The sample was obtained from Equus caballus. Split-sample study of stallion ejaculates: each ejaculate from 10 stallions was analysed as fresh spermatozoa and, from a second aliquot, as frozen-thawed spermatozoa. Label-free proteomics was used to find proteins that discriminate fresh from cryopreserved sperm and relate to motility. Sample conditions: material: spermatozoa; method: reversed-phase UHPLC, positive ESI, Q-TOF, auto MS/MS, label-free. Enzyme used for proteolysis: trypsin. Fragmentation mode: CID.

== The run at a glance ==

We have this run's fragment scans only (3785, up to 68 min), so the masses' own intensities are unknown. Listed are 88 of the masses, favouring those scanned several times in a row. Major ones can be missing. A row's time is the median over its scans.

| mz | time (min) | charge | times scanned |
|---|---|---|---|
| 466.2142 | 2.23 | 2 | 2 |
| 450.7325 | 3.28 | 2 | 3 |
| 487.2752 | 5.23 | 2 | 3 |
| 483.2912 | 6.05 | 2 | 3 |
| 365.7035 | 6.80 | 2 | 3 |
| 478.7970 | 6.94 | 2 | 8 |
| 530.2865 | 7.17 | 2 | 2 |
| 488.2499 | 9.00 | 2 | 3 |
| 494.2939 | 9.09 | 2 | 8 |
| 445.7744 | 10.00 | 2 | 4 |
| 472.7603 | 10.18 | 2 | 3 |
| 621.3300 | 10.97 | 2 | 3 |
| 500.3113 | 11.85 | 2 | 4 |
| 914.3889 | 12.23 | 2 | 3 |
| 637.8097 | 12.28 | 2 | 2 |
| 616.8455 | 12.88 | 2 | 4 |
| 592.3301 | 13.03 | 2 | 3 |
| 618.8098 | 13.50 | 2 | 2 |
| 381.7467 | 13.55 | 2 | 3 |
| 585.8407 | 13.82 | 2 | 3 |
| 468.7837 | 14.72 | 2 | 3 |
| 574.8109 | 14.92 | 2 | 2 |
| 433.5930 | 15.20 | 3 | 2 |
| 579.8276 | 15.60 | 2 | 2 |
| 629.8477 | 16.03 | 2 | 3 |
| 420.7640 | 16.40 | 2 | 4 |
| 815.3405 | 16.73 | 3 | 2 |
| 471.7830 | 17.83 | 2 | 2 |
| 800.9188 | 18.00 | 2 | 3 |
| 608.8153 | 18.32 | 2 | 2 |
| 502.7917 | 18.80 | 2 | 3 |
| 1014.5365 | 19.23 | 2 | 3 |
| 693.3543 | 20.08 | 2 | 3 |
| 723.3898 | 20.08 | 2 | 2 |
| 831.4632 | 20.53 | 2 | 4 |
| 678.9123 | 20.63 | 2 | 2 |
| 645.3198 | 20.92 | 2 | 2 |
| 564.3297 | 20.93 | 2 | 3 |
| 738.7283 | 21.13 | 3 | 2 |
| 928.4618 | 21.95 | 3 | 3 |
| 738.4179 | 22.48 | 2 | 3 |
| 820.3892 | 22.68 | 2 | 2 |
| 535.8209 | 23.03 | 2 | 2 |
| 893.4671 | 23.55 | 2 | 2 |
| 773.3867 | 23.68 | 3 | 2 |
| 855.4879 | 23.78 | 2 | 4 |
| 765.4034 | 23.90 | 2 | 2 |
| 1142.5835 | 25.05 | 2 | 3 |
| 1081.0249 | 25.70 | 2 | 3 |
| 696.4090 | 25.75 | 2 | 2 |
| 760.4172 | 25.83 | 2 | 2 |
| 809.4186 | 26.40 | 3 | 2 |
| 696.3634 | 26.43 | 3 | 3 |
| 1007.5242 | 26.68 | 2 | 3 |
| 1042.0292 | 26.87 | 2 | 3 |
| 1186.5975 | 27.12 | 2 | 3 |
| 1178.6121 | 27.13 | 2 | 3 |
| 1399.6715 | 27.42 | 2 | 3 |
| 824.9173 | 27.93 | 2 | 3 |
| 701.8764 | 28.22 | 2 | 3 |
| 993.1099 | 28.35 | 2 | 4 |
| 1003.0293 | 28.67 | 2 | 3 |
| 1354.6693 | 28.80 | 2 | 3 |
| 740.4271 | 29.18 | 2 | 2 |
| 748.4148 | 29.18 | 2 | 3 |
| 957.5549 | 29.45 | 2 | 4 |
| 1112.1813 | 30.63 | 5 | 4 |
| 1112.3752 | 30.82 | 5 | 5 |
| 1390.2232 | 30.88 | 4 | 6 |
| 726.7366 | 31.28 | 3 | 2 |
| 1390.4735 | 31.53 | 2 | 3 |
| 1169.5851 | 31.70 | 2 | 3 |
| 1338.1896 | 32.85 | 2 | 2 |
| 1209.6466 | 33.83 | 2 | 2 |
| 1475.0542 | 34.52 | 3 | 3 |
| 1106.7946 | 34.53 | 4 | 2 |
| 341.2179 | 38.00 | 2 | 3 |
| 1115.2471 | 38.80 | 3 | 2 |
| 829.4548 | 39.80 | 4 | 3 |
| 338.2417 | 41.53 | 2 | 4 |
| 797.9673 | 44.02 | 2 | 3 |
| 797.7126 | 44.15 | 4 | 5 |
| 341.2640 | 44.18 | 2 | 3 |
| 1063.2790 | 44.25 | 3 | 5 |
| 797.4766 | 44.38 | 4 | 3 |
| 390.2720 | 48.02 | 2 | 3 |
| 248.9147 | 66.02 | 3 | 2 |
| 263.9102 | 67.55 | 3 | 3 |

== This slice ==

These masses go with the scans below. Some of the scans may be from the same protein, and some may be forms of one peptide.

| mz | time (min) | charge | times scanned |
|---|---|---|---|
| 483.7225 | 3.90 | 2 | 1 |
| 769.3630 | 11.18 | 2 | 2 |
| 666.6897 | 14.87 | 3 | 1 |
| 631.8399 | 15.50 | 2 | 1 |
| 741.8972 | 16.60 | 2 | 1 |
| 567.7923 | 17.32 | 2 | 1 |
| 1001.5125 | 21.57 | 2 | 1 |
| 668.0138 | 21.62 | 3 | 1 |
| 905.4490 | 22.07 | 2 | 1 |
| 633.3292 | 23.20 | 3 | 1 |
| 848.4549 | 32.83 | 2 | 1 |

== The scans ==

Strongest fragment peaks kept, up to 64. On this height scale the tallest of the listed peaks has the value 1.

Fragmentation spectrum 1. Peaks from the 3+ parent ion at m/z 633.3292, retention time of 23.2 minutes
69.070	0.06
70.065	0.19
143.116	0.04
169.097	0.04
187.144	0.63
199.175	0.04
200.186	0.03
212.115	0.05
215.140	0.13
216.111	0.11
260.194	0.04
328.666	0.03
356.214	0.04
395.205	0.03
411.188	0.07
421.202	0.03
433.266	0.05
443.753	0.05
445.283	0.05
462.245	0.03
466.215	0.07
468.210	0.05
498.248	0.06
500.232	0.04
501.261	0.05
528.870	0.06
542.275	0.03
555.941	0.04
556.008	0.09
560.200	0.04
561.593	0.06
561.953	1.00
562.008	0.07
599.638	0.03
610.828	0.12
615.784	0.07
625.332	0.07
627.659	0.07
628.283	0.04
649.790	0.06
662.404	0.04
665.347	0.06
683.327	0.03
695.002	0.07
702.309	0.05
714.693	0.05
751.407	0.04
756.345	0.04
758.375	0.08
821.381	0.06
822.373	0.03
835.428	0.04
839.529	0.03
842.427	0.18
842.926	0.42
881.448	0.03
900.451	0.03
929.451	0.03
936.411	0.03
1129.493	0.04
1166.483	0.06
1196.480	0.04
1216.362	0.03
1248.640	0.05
Ranked matches:
1. TLPAMHFVDHSFQVIR, probable
Source protein: Zona pellucida binding protein 2 (ZPBP2, F6XUY7)
Peak labels: {"561.953": "y14+++", "187.144": "a2", "70.065": "imm P", "842.427": "y14++", "215.140": "b2", "758.375": "y12++", "627.659": "p-NH3+++", "443.753": "y7++", "501.261": "y8++", "662.404": "y5", "756.345": "b13++", "683.327": "b12-H2O++", "542.275": "y9-NH3++"}

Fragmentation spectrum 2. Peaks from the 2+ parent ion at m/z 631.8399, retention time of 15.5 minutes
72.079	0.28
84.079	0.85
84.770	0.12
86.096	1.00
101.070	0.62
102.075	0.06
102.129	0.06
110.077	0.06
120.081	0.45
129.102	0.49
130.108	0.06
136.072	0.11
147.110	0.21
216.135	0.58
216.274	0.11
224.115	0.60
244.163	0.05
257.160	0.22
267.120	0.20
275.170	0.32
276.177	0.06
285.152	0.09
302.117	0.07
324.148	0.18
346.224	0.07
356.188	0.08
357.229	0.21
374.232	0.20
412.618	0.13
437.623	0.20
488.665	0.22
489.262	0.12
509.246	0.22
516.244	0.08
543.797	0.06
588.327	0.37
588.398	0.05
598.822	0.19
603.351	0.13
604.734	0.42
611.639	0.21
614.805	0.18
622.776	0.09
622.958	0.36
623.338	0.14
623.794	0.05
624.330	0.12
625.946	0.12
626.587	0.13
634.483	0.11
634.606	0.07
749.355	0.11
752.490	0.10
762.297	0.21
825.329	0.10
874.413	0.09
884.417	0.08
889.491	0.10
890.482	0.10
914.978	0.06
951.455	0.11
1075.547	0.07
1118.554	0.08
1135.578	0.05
Ranked matches:
1. KSASTLWDVQK, confident
Source protein: L-lactate dehydrogenase (LDHC, A0A5F5PIH4)
Peak labels: {"86.096": "imm L/I", "84.079": "imm K-NH3", "101.070": "imm Q", "216.135": "b2", "129.102": "y1-H2O", "588.327": "b6", "275.170": "y2", "72.079": "imm V", "257.160": "y2-H2O", "147.110": "y1", "374.232": "y3", "623.338": "p-NH3++", "489.262": "y4", "889.491": "y7", "356.188": "b4-H2O", "516.244": "internal-TLWD"}

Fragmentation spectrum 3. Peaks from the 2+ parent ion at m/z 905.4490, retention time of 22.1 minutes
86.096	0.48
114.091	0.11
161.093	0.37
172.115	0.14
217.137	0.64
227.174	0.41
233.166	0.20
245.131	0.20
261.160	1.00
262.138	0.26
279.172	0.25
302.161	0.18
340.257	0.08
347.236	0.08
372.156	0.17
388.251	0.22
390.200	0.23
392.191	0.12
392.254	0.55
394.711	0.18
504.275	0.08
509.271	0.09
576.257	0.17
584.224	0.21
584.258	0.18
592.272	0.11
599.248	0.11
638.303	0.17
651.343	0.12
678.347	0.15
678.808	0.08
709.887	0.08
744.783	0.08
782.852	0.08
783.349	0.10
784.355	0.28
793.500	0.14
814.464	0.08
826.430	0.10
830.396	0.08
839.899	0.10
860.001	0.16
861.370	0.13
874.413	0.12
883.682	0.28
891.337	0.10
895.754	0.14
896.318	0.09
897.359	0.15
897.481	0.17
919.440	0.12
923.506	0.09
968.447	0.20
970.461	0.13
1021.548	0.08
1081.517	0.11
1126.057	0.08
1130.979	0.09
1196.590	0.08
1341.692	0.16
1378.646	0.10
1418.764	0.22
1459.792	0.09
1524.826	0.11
Ranked matches:
1. LIIDC[Carbamidomethyl]NIAC[Carbamidomethyl]VEAYQK, probable
Source protein: Serine peptidase inhibitor, Kunitz type 4 (SPINT4, A0A5F5PRM3)
Peak labels: {"86.096": "imm L/I", "227.174": "b2", "968.447": "y8", "638.303": "y5", "1081.517": "y9", "783.349": "y13-H2O++", "839.899": "y14-H2O++", "509.271": "y4", "340.257": "b3"}

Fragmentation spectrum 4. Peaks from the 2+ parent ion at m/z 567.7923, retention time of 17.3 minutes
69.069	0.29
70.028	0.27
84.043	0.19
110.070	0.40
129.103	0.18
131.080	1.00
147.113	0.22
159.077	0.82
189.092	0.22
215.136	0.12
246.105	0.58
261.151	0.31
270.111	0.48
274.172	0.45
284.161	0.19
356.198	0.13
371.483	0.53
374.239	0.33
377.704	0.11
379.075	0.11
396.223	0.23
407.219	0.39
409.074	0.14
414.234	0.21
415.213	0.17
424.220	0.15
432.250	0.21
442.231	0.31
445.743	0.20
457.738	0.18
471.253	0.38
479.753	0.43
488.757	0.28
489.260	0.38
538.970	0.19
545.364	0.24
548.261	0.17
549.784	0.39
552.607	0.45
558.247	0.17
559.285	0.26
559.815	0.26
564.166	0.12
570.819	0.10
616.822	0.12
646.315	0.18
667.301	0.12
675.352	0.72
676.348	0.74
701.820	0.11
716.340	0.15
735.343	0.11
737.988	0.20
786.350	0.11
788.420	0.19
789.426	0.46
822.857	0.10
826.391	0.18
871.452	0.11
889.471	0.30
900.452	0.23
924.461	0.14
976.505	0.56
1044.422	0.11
Relative to scan 2, the neutral mass is about 128.10 Da lighter. Recurring here: that scan's y1, y3, y4 and y7.
Ranked matches:
1. SASTLWDVQK, confident
Source protein: L-lactate dehydrogenase (LDHC, A0A5F5PIH4)
Peak labels: {"131.080": "a2", "159.077": "b2", "675.352": "y5", "246.105": "b3", "976.505": "y8", "479.753": "y8-H2O++", "489.260": "y4", "471.253": "y4-H2O", "374.239": "y3", "442.231": "b5-H2O", "889.471": "y7", "488.757": "y8++", "559.285": "p-NH3++", "147.113": "y1", "788.420": "y6", "84.043": "imm Q-NH3", "129.103": "y1-H2O", "646.315": "b6", "871.452": "y7-H2O"}

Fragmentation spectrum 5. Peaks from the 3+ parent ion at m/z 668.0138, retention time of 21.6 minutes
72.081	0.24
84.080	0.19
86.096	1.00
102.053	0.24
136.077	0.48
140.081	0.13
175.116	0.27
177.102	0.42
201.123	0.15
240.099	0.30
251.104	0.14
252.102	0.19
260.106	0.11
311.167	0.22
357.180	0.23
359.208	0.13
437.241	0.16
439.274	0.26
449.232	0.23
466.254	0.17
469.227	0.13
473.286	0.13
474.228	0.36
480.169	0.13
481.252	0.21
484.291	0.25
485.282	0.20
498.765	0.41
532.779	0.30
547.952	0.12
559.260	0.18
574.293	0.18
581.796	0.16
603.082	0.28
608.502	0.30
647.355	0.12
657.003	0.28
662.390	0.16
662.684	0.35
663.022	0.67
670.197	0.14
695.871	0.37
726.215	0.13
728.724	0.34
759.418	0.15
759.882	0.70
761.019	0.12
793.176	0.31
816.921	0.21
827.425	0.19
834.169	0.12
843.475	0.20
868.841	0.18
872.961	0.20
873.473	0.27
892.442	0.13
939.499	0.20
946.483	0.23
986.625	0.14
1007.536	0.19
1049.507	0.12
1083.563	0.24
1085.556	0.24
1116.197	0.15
Ranked matches:
1. EQLIENLIEEDKVSQSK, probable
Source protein: L-lactate dehydrogenase (LDHC, A0A5F5PIH4)
Peak labels: {"86.096": "imm L/I", "759.882": "y13++", "240.099": "b2-H2O", "72.081": "imm V", "102.053": "a1", "449.232": "y4", "872.961": "y15++", "84.080": "imm K-NH3", "581.796": "y10++", "1049.507": "y9"}

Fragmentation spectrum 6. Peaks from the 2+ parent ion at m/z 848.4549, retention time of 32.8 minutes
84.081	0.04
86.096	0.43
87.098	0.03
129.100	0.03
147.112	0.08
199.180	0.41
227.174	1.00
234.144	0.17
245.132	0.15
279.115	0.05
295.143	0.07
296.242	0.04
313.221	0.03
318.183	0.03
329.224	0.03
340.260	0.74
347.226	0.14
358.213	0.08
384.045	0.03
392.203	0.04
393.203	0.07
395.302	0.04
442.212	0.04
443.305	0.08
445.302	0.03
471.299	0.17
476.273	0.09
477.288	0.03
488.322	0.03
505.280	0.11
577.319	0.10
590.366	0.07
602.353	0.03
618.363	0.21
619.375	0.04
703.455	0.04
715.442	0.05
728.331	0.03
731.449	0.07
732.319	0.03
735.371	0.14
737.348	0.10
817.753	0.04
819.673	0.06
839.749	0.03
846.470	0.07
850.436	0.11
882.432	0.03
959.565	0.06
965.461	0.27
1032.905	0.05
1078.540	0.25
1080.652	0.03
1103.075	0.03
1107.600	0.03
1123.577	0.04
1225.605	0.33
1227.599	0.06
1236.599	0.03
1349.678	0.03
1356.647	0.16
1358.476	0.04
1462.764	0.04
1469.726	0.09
Ranked matches:
1. ILLMFLDIC[Carbamidomethyl]TELSK, confident
Source protein: Sperm acrosome associated 9 (SPACA9, A0A5F5Q2M0)
Peak labels: {"227.174": "b2", "340.260": "b3", "86.096": "imm L/I", "199.180": "a2", "1225.605": "y10", "965.461": "y8", "1078.540": "y9", "618.363": "b5", "471.299": "b4", "234.144": "y2", "1356.647": "y11", "245.132": "internal-LM", "735.371": "y12++", "347.226": "y3", "505.280": "internal-LLMF", "850.436": "y7", "737.348": "y6", "577.319": "y5", "1469.726": "y12", "476.273": "y4", "358.213": "internal-LLM", "147.112": "y1", "443.305": "a4", "731.449": "b6", "846.470": "b7", "959.565": "b8", "279.115": "internal-MF", "84.081": "imm K-NH3", "1462.764": "b12", "703.455": "a6", "129.100": "y1-H2O", "1349.678": "b11"}

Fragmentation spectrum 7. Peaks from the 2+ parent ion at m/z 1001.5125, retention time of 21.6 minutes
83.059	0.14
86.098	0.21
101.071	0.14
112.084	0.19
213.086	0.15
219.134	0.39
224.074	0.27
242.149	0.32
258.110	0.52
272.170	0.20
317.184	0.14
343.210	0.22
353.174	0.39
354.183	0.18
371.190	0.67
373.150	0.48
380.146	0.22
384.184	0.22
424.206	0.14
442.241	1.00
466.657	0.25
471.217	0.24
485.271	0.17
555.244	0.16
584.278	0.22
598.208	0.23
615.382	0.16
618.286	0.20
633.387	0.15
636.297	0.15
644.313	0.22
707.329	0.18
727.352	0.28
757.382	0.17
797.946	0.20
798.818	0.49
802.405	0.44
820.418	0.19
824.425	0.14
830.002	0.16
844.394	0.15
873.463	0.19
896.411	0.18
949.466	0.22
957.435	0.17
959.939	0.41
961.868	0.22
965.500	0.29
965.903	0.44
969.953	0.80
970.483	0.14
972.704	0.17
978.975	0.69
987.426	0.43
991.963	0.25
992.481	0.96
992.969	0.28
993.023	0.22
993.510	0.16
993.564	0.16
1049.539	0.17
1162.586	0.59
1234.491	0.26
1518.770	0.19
Ranked matches:
1. EQLIENLIEEDKVSQSK, probable
Source protein: L-lactate dehydrogenase (LDHC, A0A5F5PIH4)
Peak labels: {"371.190": "b3", "1162.586": "y10", "258.110": "b2", "353.174": "b3-H2O", "727.352": "b6", "993.023": "p-NH3++", "86.098": "imm L/I", "1518.770": "y13", "101.071": "imm Q"}

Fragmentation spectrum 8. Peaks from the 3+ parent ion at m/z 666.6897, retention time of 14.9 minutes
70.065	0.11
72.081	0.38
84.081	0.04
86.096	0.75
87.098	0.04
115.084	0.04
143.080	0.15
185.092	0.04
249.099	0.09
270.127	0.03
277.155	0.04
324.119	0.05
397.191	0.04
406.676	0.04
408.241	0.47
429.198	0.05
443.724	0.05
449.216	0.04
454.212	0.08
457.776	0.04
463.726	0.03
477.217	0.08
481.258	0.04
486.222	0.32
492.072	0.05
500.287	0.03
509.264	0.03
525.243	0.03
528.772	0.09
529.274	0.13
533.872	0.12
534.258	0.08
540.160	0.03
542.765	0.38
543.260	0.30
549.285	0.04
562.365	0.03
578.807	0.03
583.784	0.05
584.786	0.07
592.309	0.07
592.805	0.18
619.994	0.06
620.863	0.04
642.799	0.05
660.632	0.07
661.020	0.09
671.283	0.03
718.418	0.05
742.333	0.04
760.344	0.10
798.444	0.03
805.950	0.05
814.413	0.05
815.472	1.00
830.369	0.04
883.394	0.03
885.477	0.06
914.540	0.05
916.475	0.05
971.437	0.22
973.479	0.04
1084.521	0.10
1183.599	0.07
Ranked matches:
1. AASGTKEDPNLVPSITNKR, probable
Source protein: Cytochrome c oxidase subunit 5B, mitochondrial (ANKRD23, A0A3Q2HIK9)
Peak labels: {"815.472": "y7", "86.096": "imm L/I", "408.241": "y7++", "72.081": "imm V", "542.765": "b11++", "486.222": "b10++", "971.437": "b10", "143.080": "b2", "70.065": "imm P", "760.344": "b8", "1084.521": "b11", "661.020": "p-NH3+++", "534.258": "b11-NH3++", "477.217": "b10-H2O++", "592.309": "b12++", "1183.599": "b12", "429.198": "b9++", "583.784": "b12-NH3++", "718.418": "y6", "805.950": "y14++", "914.540": "y8", "84.081": "imm K-NH3", "87.098": "imm L/I 13C", "457.776": "y8++", "742.333": "b8-H2O", "185.092": "internal-PS", "500.287": "y4-H2O", "798.444": "y7-NH3"}

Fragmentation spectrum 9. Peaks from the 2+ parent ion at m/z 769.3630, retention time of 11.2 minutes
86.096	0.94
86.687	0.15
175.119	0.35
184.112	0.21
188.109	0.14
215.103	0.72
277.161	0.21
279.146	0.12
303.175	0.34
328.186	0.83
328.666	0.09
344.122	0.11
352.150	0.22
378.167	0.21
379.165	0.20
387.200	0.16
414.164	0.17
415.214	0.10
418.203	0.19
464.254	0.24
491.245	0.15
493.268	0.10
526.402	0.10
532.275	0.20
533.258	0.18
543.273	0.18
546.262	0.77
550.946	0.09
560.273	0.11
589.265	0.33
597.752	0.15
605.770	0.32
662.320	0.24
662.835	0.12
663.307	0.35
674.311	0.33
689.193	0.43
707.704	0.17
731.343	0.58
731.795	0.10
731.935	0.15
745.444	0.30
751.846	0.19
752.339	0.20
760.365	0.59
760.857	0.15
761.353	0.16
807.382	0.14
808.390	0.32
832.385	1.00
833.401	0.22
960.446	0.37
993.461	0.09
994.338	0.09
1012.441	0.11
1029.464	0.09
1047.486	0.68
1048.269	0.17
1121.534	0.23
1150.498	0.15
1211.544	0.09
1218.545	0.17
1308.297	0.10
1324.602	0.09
Ranked matches:
1. VDLYSQTGQQDQR, confident
Source protein: A-kinase anchoring protein 4 (AKAP4, F6Y5Z4)
Peak labels: {"832.385": "y7", "86.096": "imm L/I", "328.186": "b3", "546.262": "y4", "215.103": "b2", "1047.486": "y9", "760.365": "p-H2O++", "731.343": "y6", "960.446": "y8", "175.119": "y1", "303.175": "y2", "674.311": "y5", "605.770": "y10++", "662.320": "y11++", "418.203": "y3", "1218.545": "b11-NH3", "761.353": "p-NH3++ 13C", "491.245": "b4", "760.857": "p-NH3++", "807.382": "b7", "560.273": "b5-H2O", "1029.464": "y9-H2O"}

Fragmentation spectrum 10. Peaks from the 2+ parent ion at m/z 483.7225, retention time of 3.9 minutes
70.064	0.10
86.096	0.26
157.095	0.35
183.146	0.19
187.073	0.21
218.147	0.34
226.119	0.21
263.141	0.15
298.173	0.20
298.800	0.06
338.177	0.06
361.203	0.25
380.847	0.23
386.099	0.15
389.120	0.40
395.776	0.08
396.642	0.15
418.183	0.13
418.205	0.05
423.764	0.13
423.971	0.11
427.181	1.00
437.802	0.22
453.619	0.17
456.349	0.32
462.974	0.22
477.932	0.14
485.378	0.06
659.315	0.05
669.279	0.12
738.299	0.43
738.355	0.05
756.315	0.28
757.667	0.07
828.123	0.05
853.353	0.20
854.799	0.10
Ranked matches:
1. LPSGNC[Carbamidomethyl]YR, probable
Source protein: A-kinase anchoring protein 4 (AKAP4, F6Y5Z4)
Peak labels: {"427.181": "y7++", "738.299": "y6-H2O", "756.315": "y6", "86.096": "imm L/I", "298.173": "b3", "853.353": "y7", "183.146": "a2", "418.183": "y7-H2O++", "669.279": "y5", "70.064": "imm P", "338.177": "y2"}

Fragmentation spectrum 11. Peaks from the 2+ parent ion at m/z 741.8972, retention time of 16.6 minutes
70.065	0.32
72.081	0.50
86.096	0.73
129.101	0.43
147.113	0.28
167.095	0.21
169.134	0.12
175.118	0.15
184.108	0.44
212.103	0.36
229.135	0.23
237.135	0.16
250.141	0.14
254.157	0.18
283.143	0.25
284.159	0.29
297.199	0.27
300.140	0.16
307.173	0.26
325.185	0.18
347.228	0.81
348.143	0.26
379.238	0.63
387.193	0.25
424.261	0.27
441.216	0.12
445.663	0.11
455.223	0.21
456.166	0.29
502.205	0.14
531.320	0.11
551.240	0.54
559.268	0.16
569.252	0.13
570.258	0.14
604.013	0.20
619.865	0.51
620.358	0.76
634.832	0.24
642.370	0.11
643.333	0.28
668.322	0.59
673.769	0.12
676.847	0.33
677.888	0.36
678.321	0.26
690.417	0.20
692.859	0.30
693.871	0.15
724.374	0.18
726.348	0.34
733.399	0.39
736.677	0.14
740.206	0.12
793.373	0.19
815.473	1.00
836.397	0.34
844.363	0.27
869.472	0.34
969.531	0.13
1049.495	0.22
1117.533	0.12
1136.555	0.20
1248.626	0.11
Against scan 8, this peptide measures about 515.27 Da lighter. Recurring here: that scan's y7. Shifted by that mass: that scan's b10 to 456.166 (b4 here), b11 to 569.252 (b5 here), b12 to 668.322 (b6 here).
Ranked matches:
1. EDPNLVPSITNKR, probable
Source protein: Cytochrome c oxidase subunit 5B, mitochondrial (ANKRD23, A0A3Q2HIK9)
Peak labels: {"815.473": "y7", "86.096": "imm L/I", "668.322": "b6", "551.240": "b5-H2O", "619.865": "y11++", "72.081": "imm V", "733.399": "p-NH3++", "70.065": "imm P", "284.159": "internal-VPS", "456.166": "b4", "1049.495": "b10-NH3", "325.185": "internal-PNL", "175.118": "y1", "569.252": "b5"}

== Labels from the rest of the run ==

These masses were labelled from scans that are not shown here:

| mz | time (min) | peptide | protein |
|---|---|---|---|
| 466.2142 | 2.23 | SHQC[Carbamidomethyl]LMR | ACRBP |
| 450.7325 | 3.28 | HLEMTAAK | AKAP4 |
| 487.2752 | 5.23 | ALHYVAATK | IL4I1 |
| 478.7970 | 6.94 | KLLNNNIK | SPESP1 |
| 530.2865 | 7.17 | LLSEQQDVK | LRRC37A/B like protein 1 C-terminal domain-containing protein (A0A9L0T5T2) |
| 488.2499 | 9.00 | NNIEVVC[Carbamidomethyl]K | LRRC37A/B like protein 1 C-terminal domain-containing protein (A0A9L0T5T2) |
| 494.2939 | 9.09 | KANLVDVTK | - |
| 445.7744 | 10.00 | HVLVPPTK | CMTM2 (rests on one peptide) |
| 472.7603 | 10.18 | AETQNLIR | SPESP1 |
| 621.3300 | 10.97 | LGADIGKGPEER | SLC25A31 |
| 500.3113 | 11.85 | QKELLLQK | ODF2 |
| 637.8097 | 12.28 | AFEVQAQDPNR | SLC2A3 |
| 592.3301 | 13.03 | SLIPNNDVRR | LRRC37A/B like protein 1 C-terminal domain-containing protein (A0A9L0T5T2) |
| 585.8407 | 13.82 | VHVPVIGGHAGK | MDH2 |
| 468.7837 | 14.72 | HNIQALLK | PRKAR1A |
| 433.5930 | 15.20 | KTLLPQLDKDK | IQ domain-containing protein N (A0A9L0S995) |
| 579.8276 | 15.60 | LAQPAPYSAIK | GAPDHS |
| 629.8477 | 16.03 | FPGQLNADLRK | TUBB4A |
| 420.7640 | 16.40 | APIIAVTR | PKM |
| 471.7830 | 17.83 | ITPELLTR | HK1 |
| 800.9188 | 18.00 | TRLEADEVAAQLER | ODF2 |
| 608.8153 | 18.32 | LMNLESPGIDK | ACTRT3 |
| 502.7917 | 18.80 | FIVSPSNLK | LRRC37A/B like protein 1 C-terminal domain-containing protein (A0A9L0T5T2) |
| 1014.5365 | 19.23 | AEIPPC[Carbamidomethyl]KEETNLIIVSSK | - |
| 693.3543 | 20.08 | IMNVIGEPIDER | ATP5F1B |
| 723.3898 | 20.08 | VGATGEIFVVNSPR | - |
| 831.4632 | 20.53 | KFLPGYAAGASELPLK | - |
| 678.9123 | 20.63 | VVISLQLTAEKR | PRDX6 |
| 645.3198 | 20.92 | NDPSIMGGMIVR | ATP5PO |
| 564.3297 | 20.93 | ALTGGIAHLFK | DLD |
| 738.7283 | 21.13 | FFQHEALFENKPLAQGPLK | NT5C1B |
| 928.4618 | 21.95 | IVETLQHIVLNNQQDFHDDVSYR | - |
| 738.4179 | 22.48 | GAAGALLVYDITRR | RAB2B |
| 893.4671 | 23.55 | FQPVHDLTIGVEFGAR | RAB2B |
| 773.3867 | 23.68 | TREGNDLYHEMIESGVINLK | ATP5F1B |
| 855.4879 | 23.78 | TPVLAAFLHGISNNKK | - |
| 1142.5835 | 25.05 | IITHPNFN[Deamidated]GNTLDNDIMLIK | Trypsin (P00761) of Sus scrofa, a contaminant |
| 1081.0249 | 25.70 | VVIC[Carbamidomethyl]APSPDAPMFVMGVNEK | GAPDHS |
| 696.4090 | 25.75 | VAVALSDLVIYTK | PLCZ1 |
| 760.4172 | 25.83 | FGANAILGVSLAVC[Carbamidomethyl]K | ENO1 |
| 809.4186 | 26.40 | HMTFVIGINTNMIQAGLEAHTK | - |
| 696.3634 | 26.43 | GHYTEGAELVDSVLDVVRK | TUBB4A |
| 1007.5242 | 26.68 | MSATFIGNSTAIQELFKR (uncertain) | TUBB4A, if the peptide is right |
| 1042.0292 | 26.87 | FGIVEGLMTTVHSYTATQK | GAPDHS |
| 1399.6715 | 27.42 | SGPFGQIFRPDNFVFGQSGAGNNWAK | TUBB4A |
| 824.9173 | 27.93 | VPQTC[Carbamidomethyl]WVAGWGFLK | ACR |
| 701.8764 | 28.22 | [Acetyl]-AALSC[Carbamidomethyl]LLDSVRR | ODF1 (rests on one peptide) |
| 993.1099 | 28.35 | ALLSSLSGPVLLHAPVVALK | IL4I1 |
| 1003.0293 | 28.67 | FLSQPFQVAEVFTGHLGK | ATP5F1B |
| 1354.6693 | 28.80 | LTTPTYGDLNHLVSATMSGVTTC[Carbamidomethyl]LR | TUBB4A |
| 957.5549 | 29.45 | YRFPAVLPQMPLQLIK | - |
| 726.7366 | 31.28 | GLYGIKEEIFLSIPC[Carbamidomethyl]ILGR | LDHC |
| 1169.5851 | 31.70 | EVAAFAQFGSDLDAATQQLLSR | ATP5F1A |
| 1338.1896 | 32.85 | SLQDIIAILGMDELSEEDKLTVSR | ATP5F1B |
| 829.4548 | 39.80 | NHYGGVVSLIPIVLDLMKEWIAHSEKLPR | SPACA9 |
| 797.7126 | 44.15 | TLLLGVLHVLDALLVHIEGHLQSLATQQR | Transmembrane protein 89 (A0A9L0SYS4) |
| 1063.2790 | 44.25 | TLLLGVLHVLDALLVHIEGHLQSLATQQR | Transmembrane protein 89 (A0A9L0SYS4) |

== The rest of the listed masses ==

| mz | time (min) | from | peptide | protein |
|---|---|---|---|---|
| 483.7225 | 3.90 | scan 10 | LPSGNC[Carbamidomethyl]YR | AKAP4 |
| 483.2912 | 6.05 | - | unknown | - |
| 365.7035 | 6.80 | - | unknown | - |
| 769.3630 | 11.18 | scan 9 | VDLYSQTGQQDQR | AKAP4 |
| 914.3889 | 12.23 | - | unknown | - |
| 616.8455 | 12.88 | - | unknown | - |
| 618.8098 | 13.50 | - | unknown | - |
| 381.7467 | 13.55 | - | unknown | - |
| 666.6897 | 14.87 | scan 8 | AASGTKEDPNLVPSITNKR | ANKRD23 |
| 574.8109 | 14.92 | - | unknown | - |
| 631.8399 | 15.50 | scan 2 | KSASTLWDVQK | LDHC |
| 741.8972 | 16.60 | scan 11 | EDPNLVPSITNKR | ANKRD23 |
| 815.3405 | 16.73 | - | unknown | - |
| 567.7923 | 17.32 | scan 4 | SASTLWDVQK | LDHC |
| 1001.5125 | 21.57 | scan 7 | EQLIENLIEEDKVSQSK | LDHC |
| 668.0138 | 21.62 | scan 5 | EQLIENLIEEDKVSQSK | LDHC |
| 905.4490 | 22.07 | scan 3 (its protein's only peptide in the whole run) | LIIDC[Carbamidomethyl]NIAC[Carbamidomethyl]VEAYQK | SPINT4 (rests on one peptide) |
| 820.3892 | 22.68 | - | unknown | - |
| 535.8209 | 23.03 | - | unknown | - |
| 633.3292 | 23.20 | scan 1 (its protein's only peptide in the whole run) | TLPAMHFVDHSFQVIR | ZPBP2 (rests on one peptide) |
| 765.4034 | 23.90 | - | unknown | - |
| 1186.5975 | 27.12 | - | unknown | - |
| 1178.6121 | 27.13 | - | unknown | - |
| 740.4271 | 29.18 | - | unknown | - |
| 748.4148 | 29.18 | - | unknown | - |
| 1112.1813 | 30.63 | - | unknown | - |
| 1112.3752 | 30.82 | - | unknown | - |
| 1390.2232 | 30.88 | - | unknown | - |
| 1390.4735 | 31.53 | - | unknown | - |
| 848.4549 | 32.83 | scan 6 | ILLMFLDIC[Carbamidomethyl]TELSK | SPACA9 |
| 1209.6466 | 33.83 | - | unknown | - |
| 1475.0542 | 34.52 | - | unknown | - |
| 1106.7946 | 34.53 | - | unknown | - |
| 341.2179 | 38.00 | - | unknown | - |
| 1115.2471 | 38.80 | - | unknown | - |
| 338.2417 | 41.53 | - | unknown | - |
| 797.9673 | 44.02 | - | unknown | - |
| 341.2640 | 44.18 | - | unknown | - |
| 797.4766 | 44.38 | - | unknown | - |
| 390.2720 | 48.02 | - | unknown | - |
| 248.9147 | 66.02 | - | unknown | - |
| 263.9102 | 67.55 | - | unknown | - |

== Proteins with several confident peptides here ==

- Scans 2, 4, 5 and 7: 3 peptides of L-lactate dehydrogenase (LDHC, A0A5F5PIH4). These scans cover residues 6-22 and 318-328 of its 332 residues.
- Scans 8 and 11: 2 peptides of Cytochrome c oxidase subunit 5B, mitochondrial (ANKRD23, A0A3Q2HIK9). These scans cover residues 66-84 of its 126 residues.
- Scans 9 and 10: 2 peptides of A-kinase anchoring protein 4 (AKAP4, F6Y5Z4). These scans cover residues 18-30 and 142-149 of its 848 residues.